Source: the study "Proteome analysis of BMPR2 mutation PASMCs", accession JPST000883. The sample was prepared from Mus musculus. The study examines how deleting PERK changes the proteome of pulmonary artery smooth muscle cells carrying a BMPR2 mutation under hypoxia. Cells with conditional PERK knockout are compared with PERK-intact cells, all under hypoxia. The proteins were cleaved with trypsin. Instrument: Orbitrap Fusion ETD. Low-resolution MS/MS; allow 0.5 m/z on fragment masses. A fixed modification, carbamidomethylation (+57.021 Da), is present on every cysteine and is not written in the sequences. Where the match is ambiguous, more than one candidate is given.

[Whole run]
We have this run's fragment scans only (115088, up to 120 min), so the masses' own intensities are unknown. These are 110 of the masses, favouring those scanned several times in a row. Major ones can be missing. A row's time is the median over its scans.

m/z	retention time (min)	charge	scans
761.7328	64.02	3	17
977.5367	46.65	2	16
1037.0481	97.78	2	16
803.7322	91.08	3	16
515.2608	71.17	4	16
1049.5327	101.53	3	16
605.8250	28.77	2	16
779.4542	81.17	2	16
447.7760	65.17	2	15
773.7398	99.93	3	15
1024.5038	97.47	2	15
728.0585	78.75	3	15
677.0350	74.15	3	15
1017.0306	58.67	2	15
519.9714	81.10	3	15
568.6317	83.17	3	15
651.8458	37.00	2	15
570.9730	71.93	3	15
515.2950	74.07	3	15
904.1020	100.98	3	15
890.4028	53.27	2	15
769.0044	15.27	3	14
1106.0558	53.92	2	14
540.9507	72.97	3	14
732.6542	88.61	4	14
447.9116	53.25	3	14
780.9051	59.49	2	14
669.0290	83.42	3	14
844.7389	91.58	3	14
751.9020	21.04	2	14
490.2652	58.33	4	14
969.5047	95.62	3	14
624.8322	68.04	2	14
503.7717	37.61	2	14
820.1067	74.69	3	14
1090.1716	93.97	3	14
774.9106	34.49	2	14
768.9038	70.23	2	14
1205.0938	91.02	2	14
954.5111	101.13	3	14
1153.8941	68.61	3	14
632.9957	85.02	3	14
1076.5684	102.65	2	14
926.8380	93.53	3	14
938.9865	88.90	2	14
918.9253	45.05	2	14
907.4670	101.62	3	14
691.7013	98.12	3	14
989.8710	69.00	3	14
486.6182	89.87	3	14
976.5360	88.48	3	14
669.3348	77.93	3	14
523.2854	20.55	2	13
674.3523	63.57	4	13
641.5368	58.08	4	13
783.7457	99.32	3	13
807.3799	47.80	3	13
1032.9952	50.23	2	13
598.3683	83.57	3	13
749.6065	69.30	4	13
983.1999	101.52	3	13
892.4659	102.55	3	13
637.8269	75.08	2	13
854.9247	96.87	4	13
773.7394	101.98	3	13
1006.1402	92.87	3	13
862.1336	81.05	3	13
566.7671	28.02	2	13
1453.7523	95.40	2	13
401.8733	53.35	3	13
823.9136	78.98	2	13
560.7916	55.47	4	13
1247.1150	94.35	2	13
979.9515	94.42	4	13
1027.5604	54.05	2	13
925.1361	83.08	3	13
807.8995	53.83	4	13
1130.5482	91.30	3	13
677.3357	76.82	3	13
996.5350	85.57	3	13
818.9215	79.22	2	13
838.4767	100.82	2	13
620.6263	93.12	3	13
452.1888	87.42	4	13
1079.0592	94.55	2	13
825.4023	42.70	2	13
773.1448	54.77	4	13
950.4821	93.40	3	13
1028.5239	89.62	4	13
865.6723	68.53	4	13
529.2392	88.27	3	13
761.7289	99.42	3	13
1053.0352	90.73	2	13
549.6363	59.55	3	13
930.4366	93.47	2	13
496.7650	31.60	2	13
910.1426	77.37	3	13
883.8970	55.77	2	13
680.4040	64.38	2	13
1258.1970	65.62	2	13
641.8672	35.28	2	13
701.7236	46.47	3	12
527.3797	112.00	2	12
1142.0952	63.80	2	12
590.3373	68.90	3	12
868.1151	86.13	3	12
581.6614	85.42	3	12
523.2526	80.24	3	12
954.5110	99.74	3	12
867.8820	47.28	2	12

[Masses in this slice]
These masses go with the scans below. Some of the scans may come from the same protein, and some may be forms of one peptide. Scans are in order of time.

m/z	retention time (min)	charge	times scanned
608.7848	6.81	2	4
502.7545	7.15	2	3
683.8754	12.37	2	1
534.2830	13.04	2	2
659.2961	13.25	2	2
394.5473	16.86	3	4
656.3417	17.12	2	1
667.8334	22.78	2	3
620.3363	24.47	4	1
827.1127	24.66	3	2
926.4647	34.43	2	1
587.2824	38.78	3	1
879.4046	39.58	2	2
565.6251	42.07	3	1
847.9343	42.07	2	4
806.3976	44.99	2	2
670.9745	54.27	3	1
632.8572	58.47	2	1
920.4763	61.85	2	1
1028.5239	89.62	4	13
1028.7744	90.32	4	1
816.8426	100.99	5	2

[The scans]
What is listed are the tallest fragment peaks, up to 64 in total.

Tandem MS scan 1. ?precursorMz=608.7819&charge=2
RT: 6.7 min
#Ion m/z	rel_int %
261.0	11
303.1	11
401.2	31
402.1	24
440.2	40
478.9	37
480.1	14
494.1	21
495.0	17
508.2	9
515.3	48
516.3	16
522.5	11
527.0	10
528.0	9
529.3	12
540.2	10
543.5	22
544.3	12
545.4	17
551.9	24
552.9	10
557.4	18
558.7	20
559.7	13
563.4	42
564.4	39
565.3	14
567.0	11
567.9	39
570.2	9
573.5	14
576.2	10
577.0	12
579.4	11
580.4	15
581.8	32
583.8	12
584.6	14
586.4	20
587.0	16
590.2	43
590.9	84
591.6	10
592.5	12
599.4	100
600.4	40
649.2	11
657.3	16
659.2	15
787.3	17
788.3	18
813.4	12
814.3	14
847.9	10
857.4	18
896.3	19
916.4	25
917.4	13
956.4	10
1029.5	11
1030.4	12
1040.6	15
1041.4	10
Peptide call: MEVCEKHQR, probability 0.99
Protein: Amyloid beta precursor like protein 2 (Cdebp, Q61482)
Fragment ions: 599.4 precursor-H2O++, 440.2 y3, 478.9 y7++, 543.5 y8++, 896.3 b7-H2O, 857.4 y6, 303.1 y2, 261.0 b2, 649.2 b5, 956.4 y7

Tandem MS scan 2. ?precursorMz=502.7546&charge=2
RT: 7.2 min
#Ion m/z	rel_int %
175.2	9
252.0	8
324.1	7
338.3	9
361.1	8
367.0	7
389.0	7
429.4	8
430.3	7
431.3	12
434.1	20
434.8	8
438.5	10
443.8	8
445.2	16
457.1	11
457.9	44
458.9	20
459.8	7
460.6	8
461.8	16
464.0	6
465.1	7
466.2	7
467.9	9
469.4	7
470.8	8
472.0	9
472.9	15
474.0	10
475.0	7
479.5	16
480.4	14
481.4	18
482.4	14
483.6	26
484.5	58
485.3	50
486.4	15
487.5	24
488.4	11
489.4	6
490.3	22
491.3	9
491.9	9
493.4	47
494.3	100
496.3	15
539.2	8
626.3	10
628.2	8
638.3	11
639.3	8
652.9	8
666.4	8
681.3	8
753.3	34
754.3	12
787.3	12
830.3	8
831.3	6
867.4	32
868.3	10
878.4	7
Peptide call: HNDVNHLR, probability 0.95
Protein: 5-aminolevulinate synthase, non-specific, mitochondrial (Alas1, Q8VC19)
Fragment ions: 493.4 precursor-H2O++, 753.3 y6, 867.4 y7, 754.3 y6 M+1, 638.3 y5, 868.3 y7 M+1, 175.2 y1, 830.3 b7, 252.0 b2, 539.2 y4, 466.2 b4, 367.0 b3

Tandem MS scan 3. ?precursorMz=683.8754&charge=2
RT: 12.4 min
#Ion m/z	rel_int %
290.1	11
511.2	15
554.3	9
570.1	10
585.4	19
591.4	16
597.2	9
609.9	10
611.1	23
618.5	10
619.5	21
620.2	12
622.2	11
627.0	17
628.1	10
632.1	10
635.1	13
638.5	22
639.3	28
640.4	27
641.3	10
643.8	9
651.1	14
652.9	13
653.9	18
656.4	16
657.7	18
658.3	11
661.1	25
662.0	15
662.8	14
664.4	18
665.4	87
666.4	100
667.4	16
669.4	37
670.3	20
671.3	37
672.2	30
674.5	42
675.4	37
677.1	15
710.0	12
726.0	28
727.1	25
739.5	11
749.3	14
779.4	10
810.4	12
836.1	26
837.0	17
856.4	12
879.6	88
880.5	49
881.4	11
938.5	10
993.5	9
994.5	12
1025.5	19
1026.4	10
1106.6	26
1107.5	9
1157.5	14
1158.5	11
Peptide call: GKGVSQAVEHINK, probability 0.99
Protein: Alpha-enolase (Eno1, P17182)
Fragment ions: 674.5 precursor-H2O++, 1106.6 b11, 1025.5 y9, 591.4 y11++, 511.2 y4, 810.4 y7, 856.4 b9, 739.5 y6, 938.5 y8, 1026.4 y9 M+1, 1107.5 b11 M+1, 993.5 b10

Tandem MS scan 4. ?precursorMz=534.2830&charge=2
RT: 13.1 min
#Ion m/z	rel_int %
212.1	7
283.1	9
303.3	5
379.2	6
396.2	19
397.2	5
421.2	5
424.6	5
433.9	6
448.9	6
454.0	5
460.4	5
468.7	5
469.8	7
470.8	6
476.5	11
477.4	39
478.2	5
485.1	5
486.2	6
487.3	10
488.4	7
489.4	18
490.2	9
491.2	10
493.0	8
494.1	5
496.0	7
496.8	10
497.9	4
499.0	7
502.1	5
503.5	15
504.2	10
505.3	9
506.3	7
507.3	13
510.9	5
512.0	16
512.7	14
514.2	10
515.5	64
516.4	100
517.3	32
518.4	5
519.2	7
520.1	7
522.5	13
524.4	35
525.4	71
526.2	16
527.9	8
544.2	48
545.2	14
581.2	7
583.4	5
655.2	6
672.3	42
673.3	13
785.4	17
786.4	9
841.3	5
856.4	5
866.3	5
Peptide call: NPALQGPQSR, probability 0.99
Protein: Cytokine receptor common subunit beta (Csf2rb, P26955) (or a close relative)
Fragment ions: 525.4 precursor-H2O++, 544.2 y5, 672.3 y6, 477.4 y9++, 524.4 b5, 396.2 b4, 785.4 y7, 545.2 y5 M+1, 673.3 y6 M+1, 507.3 b5-NH3, 487.3 y4, 283.1 b3, 786.4 y7 M+1, 212.1 b2, 581.2 b6, 379.2 b4-NH3, 397.2 b4 M+1, 856.4 y8

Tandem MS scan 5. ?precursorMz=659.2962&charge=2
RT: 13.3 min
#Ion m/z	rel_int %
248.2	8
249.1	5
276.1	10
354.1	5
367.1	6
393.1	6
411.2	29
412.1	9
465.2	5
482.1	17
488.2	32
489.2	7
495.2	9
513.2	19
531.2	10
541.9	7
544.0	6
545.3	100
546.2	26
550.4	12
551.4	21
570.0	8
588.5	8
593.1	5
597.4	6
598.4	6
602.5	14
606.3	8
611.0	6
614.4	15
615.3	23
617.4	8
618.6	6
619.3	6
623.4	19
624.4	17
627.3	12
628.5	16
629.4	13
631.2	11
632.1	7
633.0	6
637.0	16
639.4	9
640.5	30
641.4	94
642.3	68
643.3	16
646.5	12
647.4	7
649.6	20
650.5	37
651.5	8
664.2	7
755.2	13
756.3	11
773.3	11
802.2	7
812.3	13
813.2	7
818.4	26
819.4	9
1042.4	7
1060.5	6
Peptide call: EQNQCLGPDTR, probability 0.99
Protein: Protein NDNF (Ndnf, Q8C119)
Fragment ions: 545.3 y5, 650.5 precursor-H2O++, 488.2 y4, 546.2 y5 M+1, 818.4 y7, 482.1 b4-H2O, 812.3 b7-H2O, 755.2 b6-H2O, 773.3 b6, 276.1 y2, 819.4 y7 M+1, 489.2 y4 M+1, 1060.5 y9, 354.1 b3-H2O

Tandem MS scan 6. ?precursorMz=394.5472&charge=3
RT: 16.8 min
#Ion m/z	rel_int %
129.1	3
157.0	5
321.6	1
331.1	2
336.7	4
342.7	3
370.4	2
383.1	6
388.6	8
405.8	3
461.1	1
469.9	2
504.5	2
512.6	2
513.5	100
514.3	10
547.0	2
Peptide call: GVSQAVEHINK, probability 0.99
Protein: Alpha-enolase (Eno1, P17182)
Fragment ions: 513.5 y9++, 388.6 precursor-H2O+++, 157.0 b2, 342.7 y9+++, 405.8 y7++, 469.9 y8++

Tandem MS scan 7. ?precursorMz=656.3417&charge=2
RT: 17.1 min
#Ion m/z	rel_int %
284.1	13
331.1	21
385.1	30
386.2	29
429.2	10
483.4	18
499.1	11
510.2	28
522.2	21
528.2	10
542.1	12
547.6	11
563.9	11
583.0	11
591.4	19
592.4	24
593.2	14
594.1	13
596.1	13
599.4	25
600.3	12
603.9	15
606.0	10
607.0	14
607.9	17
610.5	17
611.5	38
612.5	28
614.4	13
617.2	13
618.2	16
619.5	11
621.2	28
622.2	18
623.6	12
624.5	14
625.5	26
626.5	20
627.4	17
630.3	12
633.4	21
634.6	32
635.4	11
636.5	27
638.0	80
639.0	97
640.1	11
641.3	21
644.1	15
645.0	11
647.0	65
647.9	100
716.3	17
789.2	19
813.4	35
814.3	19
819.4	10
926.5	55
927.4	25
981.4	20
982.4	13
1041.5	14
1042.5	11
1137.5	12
Peptide call: NRDLPGQAEVGR, probability 0.99
Protein: 182 kDa tankyrase-1-binding protein (Tnks1bp1, P58871)
Fragment ions: 647.0 precursor-H2O++, 926.5 y9, 813.4 y8, 386.2 b3, 927.4 y9 M+1, 599.4 y11++, 331.1 y3, 641.3 y6-H2O, 981.4 b9, 814.3 y8 M+1, 716.3 y7, 1041.5 y10, 982.4 b9 M+1, 1137.5 b11, 499.1 b4, 1042.5 y10 M+1

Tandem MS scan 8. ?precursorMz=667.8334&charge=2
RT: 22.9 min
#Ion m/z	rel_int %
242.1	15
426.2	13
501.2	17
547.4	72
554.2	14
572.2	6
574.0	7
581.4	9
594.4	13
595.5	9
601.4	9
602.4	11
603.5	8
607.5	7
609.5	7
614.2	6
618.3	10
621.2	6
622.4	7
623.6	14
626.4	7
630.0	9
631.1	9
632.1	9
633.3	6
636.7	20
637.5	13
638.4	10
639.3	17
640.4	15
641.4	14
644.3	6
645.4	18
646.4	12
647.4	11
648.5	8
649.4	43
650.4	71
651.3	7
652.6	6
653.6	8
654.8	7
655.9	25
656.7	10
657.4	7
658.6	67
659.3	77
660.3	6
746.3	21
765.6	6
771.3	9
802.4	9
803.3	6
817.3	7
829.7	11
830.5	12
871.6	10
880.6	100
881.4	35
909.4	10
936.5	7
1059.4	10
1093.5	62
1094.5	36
Peptide call: QLPSYSGTPQEK, probability 0.99
Protein: Maestro heat-like repeat-containing protein family member 1 (Mroh1, E0CZ22)
Fragment ions: 659.3 y6, 547.4 y10++, 658.6 precursor-H2O++, 1093.5 y10, 1094.5 y10 M+1, 746.3 y7, 501.2 y4, 242.1 b2, 426.2 b4, 1059.4 b10, 909.4 y8, 817.3 b8-NH3, 572.2 b5-NH3, 660.3 y6 M+1

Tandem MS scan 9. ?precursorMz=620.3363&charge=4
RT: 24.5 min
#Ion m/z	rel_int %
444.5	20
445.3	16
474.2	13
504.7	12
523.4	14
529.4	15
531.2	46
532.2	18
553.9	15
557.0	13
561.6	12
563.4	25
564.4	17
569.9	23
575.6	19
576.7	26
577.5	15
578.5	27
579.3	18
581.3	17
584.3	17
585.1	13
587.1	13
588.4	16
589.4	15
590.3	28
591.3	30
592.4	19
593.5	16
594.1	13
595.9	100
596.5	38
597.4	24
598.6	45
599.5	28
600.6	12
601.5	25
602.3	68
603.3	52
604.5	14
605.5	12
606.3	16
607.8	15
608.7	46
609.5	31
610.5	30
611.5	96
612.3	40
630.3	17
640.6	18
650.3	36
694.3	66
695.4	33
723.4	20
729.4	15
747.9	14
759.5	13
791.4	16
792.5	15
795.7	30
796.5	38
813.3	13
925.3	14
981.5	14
Peptide call: GGGPGPRDPPPGETHKLVVVGGGGVGK, probability 0.90
Protein: Ras-related protein R-Ras (Rras, P10833)
Fragment ions: 595.9 y19+++, 694.3 b8, 531.2 y7, 650.3 b20+++, 695.4 b8 M+1, 795.7 y17++, 532.2 y7 M+1, 630.3 y8, 791.4 b9, 729.4 y9, 925.3 b19++, 474.2 y6

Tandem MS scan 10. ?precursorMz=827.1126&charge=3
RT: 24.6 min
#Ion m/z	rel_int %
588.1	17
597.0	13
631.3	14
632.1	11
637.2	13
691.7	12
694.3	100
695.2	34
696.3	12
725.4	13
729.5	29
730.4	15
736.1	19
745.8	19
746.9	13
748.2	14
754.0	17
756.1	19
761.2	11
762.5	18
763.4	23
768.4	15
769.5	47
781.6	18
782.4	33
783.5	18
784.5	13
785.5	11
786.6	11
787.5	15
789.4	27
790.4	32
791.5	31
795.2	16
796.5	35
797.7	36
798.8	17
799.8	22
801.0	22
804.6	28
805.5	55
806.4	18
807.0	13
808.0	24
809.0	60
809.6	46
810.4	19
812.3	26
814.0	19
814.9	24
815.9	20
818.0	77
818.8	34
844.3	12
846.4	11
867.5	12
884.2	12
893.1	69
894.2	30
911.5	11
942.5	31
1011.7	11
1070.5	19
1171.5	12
Peptide call: GGGPGPRDPPPGETHKLVVVGGGGVGK isolated at M+1, probability 0.45; something else, probability 0.55
Protein: Ras-related protein R-Ras (Rras, P10833), if the peptide is right
Fragment ions: 694.3 b8, 893.1 y19++, 769.5 b16++, 695.2 b8 M+1, 729.5 y9, 730.4 y9 M+1, 1171.5 b13

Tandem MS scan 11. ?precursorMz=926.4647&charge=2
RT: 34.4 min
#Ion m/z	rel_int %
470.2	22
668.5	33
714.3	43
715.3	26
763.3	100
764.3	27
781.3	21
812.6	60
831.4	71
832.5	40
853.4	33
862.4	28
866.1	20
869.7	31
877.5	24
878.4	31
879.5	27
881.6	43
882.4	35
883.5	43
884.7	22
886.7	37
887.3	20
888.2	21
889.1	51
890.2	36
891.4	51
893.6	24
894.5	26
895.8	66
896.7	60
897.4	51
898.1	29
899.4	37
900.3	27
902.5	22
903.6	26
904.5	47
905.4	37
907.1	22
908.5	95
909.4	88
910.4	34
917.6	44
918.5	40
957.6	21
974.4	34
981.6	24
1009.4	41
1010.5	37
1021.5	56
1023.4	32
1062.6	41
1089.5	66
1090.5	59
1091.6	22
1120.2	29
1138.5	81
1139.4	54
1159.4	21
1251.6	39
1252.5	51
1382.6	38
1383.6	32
Peptide call: IDKLMIEMDGTENKSK, probability 0.99
Protein: Alpha-enolase (Eno1, P17182)
Fragment ions: 763.3 y7, 1138.5 y10, 1089.5 b9, 812.6 y14++, 1139.4 y10 M+1, 917.6 precursor-H2O++, 714.3 b6, 1009.4 y9, 1251.6 y11, 1382.6 y12, 974.4 b8, 1383.6 y12 M+1, 878.4 y8, 764.3 y7 M+1, 715.3 b6 M+1, 470.2 b4

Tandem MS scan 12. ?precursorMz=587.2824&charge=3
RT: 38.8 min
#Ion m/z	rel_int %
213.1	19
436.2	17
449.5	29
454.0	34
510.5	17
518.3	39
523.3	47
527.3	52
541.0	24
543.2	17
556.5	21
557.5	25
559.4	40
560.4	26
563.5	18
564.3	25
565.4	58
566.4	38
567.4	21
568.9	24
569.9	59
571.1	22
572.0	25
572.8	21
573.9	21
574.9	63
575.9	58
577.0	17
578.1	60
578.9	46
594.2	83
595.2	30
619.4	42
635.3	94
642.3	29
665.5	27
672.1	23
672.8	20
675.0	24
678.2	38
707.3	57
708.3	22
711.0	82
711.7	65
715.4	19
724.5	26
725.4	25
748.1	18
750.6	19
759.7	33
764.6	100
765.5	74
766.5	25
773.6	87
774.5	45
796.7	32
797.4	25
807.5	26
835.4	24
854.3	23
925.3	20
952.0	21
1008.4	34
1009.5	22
Peptide call: TSAGHEDGVAQLASSMAK, probability 0.99
Protein: Maestro heat-like repeat-containing protein family member 1 (Mroh1, E0CZ22)
Fragment ions: 594.2 y6, 707.3 y7, 527.3 b11++, 523.3 y5, 619.4 b13++, 454.0 y9++ or b5, 595.2 y6 M+1, 807.5 b17++, 835.4 y8, 854.3 b9, 708.3 y7 M+1, 925.3 b10, 436.2 y4

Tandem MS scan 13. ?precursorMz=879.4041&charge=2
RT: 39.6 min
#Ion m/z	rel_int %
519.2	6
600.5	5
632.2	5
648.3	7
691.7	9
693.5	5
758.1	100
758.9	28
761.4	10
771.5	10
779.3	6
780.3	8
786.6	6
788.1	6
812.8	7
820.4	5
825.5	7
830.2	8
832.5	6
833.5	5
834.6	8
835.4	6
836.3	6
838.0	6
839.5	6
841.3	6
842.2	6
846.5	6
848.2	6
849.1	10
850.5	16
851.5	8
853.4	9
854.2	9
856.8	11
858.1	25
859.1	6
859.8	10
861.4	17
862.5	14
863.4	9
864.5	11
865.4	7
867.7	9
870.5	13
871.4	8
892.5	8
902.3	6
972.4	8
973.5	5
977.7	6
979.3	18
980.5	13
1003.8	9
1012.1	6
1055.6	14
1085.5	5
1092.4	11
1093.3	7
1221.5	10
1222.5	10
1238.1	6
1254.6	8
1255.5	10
Peptide call: ENPPVELSMEEQEAR, probability 0.99
Protein: Cytokine receptor common subunit beta (Csf2rb, P26955)
Fragment ions: 758.1 y13++, 979.3 y8 or b9-H2O, 870.5 precursor-H2O++, 1092.4 y9, 1221.5 y10, 1222.5 y10 M+1, 1255.5 b11, 761.4 y6, 1093.3 y9 M+1, 648.3 b6-H2O, 779.3 b7, 519.2 b5-H2O, 632.2 y5

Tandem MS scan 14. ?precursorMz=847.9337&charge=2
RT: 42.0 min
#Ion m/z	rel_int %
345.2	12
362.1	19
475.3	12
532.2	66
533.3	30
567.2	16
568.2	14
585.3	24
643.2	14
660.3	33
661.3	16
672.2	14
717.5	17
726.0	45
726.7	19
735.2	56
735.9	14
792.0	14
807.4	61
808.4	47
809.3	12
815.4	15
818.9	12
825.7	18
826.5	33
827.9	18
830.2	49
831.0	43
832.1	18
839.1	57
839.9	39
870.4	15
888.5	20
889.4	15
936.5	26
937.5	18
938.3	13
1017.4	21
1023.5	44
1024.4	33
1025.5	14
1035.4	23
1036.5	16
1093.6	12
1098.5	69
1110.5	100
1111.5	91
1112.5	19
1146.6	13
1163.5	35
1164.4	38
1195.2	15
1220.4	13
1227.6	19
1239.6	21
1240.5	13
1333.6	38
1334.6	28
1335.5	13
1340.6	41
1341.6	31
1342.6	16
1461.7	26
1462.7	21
Peptide call: LLQTESSEFQGLQSK, probability 0.99
Protein: Inhibitor of nuclear factor kappa-B kinase-interacting protein (Ikbip, Q9DBZ1)
Fragment ions: 1110.5 y10, 532.2 y5, 807.4 y7, 839.1 precursor-H2O++, 1023.5 y9, 1340.6 y12, 1333.6 b12, 1163.5 b10, 660.3 y6, 1024.4 y9 M+1, 1341.6 y12 M+1, 533.3 y5 M+1, 1334.6 b12 M+1, 1461.7 b13, 936.5 y8, 585.3 b5, 1035.4 b9, 1239.6 y11, 1462.7 b13 M+1, 1017.4 b9-H2O, 888.5 b8, 362.1 y3, 937.5 y8 M+1, 567.2 b5-H2O, 1036.5 b9 M+1, 661.3 y6 M+1, 870.4 b8-H2O, 672.2 b6, 643.2 y6-NH3, 1240.5 y11 M+1, 1220.4 b11, 1146.6 b10-NH3, 345.2 y3-NH3, 475.3 y4

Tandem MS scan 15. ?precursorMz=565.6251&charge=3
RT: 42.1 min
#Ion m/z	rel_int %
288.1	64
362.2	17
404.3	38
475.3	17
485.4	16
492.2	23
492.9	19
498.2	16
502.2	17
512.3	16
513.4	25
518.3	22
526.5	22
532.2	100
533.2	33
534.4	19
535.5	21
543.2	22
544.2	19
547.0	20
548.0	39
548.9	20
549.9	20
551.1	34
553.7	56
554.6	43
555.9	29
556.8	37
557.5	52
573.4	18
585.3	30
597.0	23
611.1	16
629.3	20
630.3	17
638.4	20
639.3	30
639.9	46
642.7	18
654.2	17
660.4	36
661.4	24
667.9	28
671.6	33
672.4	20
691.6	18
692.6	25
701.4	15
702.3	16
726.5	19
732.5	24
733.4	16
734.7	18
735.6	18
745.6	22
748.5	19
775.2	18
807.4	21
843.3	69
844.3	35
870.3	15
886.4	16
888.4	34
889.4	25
The same neutral mass as scan 14, in a different charge state and at about the same time. Recurring here: that scan's b5, b8, y3, y4, y5, y6 and y7.
Peptide call: LLQTESSEFQGLQSK, probability 0.99
Protein: Inhibitor of nuclear factor kappa-B kinase-interacting protein (Ikbip, Q9DBZ1)
Fragment ions: 532.2 y5, 404.3 y7++, 660.4 y6, 888.4 b8, 533.2 y5 M+1, 585.3 b5, 555.9 y10++, 518.3 b9++, 807.4 y7, 775.2 b14++, 475.3 y4, 362.2 y3, 512.3 y9++

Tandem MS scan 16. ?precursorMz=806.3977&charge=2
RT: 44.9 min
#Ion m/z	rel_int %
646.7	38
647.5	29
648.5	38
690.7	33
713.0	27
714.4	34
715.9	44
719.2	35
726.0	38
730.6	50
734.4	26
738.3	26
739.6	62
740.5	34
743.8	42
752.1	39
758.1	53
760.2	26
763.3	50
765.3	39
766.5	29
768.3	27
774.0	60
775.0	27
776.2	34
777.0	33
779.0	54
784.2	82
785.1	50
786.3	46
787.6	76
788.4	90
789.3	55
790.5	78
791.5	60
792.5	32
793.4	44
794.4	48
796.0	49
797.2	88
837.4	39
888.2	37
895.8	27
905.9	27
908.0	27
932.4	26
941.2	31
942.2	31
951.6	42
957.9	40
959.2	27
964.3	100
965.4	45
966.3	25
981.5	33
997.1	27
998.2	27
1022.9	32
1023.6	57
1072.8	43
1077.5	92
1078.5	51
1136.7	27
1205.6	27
Peptide call: TFRDISEDLKSSVD, probability 0.98
Protein: Transmembrane protein 245 (Tmem245, B1AZA5)
Fragment ions: 964.3 b8, 1077.5 b9, 797.2 precursor-H2O++, 1078.5 b9 M+1, 763.3 y7, 965.4 b8 M+1, 648.5 y6, 1205.6 b10

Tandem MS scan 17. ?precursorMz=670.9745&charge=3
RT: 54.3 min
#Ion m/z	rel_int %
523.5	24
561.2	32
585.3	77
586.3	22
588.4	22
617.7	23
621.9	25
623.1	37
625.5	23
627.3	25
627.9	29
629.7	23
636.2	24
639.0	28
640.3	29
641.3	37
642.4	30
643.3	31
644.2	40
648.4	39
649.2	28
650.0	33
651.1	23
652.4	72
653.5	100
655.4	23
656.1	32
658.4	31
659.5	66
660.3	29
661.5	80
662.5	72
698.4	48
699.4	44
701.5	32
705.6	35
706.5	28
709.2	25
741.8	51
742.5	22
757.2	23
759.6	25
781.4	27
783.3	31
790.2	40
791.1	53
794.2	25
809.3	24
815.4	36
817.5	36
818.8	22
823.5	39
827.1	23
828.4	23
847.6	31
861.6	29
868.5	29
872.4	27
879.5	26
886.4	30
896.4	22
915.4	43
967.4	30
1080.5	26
Peptide call: ADMDQFTSSISENPVDVR, probability 0.99
Protein: Amyloid beta precursor like protein 2 (Cdebp, Q61482)
Fragment ions: 585.3 y5, 652.4 y12++, 915.4 y8, 790.2 y14++, 561.2 b5, 847.6 y15++, 809.3 b7, 828.4 y7, 896.4 b8, 586.3 y5 M+1

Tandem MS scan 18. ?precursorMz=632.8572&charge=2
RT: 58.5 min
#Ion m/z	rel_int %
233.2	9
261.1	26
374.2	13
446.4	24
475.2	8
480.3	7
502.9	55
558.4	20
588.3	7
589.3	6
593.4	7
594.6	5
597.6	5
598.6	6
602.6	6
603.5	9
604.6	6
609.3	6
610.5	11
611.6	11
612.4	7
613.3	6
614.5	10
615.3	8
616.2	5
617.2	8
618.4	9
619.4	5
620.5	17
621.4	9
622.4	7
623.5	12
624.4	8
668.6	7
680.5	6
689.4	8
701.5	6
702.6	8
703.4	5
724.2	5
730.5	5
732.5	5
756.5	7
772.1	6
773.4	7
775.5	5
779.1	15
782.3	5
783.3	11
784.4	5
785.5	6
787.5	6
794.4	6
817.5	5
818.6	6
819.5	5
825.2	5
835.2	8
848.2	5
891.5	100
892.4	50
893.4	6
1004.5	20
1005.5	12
Peptide call: LFLPNSIYAAR, probability 0.99
Protein: Cytokine receptor common subunit beta (Csf2rb, P26955) (or a close relative)
Fragment ions: 891.5 y8, 502.9 y9++, 892.4 y8 M+1, 261.1 b2, 446.4 y8++, 1004.5 y9, 374.2 b3, 1005.5 y9 M+1, 233.2 a2, 480.3 y4, 593.4 y5, 680.5 y6, 794.4 y7, 785.5 b7

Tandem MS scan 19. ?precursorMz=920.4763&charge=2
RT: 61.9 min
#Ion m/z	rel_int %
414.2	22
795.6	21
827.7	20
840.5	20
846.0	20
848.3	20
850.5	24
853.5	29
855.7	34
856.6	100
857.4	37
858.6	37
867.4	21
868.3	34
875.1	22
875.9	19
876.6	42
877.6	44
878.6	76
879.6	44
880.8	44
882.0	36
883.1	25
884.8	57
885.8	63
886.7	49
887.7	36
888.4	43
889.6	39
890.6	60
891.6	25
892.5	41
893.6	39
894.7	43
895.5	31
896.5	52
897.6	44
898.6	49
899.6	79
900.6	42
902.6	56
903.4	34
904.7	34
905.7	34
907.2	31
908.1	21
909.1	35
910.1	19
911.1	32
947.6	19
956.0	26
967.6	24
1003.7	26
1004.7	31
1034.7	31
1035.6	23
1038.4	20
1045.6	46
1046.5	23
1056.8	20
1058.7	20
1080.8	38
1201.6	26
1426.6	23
Peptide call: YFLSGAGVTSGCILPAAR, probability 0.90
Protein: Cytokine receptor-like factor 2 (Crlf2, Q8CII9)
Fragment ions: 896.5 b9, 1045.6 y10, 911.1 precursor-H2O++, 1201.6 y12, 1426.6 b14, 1046.5 y10 M+1, 414.2 y4, 795.6 b8, 840.5 y8-NH3

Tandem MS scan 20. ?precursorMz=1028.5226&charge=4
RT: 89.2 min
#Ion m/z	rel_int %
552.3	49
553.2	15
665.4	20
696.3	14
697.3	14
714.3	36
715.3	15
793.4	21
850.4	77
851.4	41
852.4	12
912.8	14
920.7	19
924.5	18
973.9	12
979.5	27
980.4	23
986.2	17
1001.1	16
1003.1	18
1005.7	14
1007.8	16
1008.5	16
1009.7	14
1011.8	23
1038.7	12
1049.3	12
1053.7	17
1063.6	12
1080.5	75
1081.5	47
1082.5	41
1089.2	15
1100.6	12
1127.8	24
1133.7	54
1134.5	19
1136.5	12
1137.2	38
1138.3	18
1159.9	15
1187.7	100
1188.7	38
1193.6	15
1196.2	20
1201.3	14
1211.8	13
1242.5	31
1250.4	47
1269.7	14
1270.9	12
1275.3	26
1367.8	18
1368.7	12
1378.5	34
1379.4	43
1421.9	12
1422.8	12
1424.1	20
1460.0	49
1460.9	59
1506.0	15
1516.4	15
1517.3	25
Peptide call: NGSITQIPILTMPNDDITHPIPDLTGYITEGQIYVDR, probability 0.90
Protein: V-type proton ATPase subunit B, brain isoform (Atp6v1b2, P62814)
Fragment ions: 850.4 y7, 1080.5 y9, 552.3 y4, 1460.0 b27++, 1081.5 y9 M+1, 851.4 y7 M+1, 714.3 b7, 1378.5 b26++, 1242.5 b23++, 979.5 y8, 793.4 y6, 665.4 y5, 924.5 b9, 1193.6 y10, 715.3 b7 M+1, 1516.4 b28++, 553.2 y4 M+1, 1201.3 y21++, 696.3 b7-H2O, 1269.7 b12, 1421.9 y25++, 1063.6 y9-NH3 or y28+++

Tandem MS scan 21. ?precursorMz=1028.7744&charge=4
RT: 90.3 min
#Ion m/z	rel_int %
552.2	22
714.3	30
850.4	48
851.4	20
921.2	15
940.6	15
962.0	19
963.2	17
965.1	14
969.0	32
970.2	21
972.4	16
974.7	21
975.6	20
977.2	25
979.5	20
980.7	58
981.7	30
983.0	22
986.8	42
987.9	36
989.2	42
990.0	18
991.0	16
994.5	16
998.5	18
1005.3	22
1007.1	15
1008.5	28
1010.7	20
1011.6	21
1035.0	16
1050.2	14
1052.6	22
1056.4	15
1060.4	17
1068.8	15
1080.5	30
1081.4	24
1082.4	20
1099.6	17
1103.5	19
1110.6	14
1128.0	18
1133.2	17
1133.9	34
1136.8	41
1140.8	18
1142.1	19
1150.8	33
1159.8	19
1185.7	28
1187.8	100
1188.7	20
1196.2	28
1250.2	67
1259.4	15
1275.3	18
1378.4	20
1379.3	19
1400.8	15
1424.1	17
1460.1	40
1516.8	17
Peptide call: NGSITQIPILTMPNDDITHPIPDLTGYITEGQIYVDR isolated at M+1, probability 0.45; something else, probability 0.55
Protein: V-type proton ATPase subunit B, brain isoform (Atp6v1b2, P62814), if the peptide is right
Fragment ions: 850.4 y7, 1136.8 b21++, 1460.1 b27++, 714.3 b7, 1080.5 y9, 977.2 y17++, 1081.4 y9 M+1, 552.2 y4, 851.4 y7 M+1, 1378.4 b26++, 979.5 y8, 1110.6 a11

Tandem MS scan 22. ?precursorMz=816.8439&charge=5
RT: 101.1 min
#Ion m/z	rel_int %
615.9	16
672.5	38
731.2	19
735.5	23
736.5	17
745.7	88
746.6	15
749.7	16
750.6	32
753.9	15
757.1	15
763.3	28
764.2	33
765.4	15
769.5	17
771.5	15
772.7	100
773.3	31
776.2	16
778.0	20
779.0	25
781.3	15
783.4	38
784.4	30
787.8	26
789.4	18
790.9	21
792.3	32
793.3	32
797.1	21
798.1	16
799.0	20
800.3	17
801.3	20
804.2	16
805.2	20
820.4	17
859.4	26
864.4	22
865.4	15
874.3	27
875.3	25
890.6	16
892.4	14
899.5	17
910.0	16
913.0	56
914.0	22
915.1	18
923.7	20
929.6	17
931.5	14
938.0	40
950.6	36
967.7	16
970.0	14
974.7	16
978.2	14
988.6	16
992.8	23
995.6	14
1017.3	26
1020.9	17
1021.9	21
Peptide call: no reliable match

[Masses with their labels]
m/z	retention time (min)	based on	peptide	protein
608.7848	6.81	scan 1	MEVCEKHQR	Cdebp
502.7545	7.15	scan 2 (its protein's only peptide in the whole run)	HNDVNHLR	Alas1 (rests on one peptide)
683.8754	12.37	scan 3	GKGVSQAVEHINK	Eno1
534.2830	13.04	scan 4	NPALQGPQSR	Csf2rb (or a close relative)
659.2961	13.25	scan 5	EQNQCLGPDTR	Ndnf
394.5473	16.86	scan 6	GVSQAVEHINK	Eno1
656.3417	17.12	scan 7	NRDLPGQAEVGR	Tnks1bp1
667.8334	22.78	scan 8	QLPSYSGTPQEK	Mroh1
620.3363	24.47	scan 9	GGGPGPRDPPPGETHKLVVVGGGGVGK	Rras
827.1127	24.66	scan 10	GGGPGPRDPPPGETHKLVVVGGGGVGK isolated at M+1 (only a guess)	Rras, if the peptide is right
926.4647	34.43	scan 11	IDKLMIEMDGTENKSK	Eno1
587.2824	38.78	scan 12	TSAGHEDGVAQLASSMAK	Mroh1
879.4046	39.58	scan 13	ENPPVELSMEEQEAR	Csf2rb
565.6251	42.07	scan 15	LLQTESSEFQGLQSK	Ikbip
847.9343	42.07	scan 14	LLQTESSEFQGLQSK	Ikbip
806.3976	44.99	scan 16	TFRDISEDLKSSVD	Tmem245
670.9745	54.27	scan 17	ADMDQFTSSISENPVDVR	Cdebp
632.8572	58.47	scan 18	LFLPNSIYAAR	Csf2rb (or a close relative)
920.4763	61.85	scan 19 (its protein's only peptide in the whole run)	YFLSGAGVTSGCILPAAR	Crlf2 (rests on one peptide)
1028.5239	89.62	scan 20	NGSITQIPILTMPNDDITHPIPDLTGYITEGQIYVDR	Atp6v1b2
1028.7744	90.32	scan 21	NGSITQIPILTMPNDDITHPIPDLTGYITEGQIYVDR isolated at M+1 (only a guess)	Atp6v1b2, if the peptide is right
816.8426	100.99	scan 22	unassigned	-

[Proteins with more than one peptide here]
- Scans 1 and 17: 2 peptides of Amyloid beta precursor like protein 2 (Cdebp, Q61482). These scans cover residues 157-165 and 570-587 of its 763 residues.
- Scans 3, 6 and 11: 3 peptides of Alpha-enolase (Eno1, P17182). These scans cover residues 59-71 and 90-105 of its 434 residues.
- Scans 4, 13 and 18: 3 peptides of Cytokine receptor common subunit beta (Csf2rb, P26955). These scans cover residues 204-214, 510-519 and 674-688 of its 896 residues. 2 of the peptides could also come from a close relative.
- Scans 8 and 12: 2 peptides of Maestro heat-like repeat-containing protein family member 1 (Mroh1, E0CZ22). These scans cover residues 633-644 and 1296-1313 of its 1640 residues.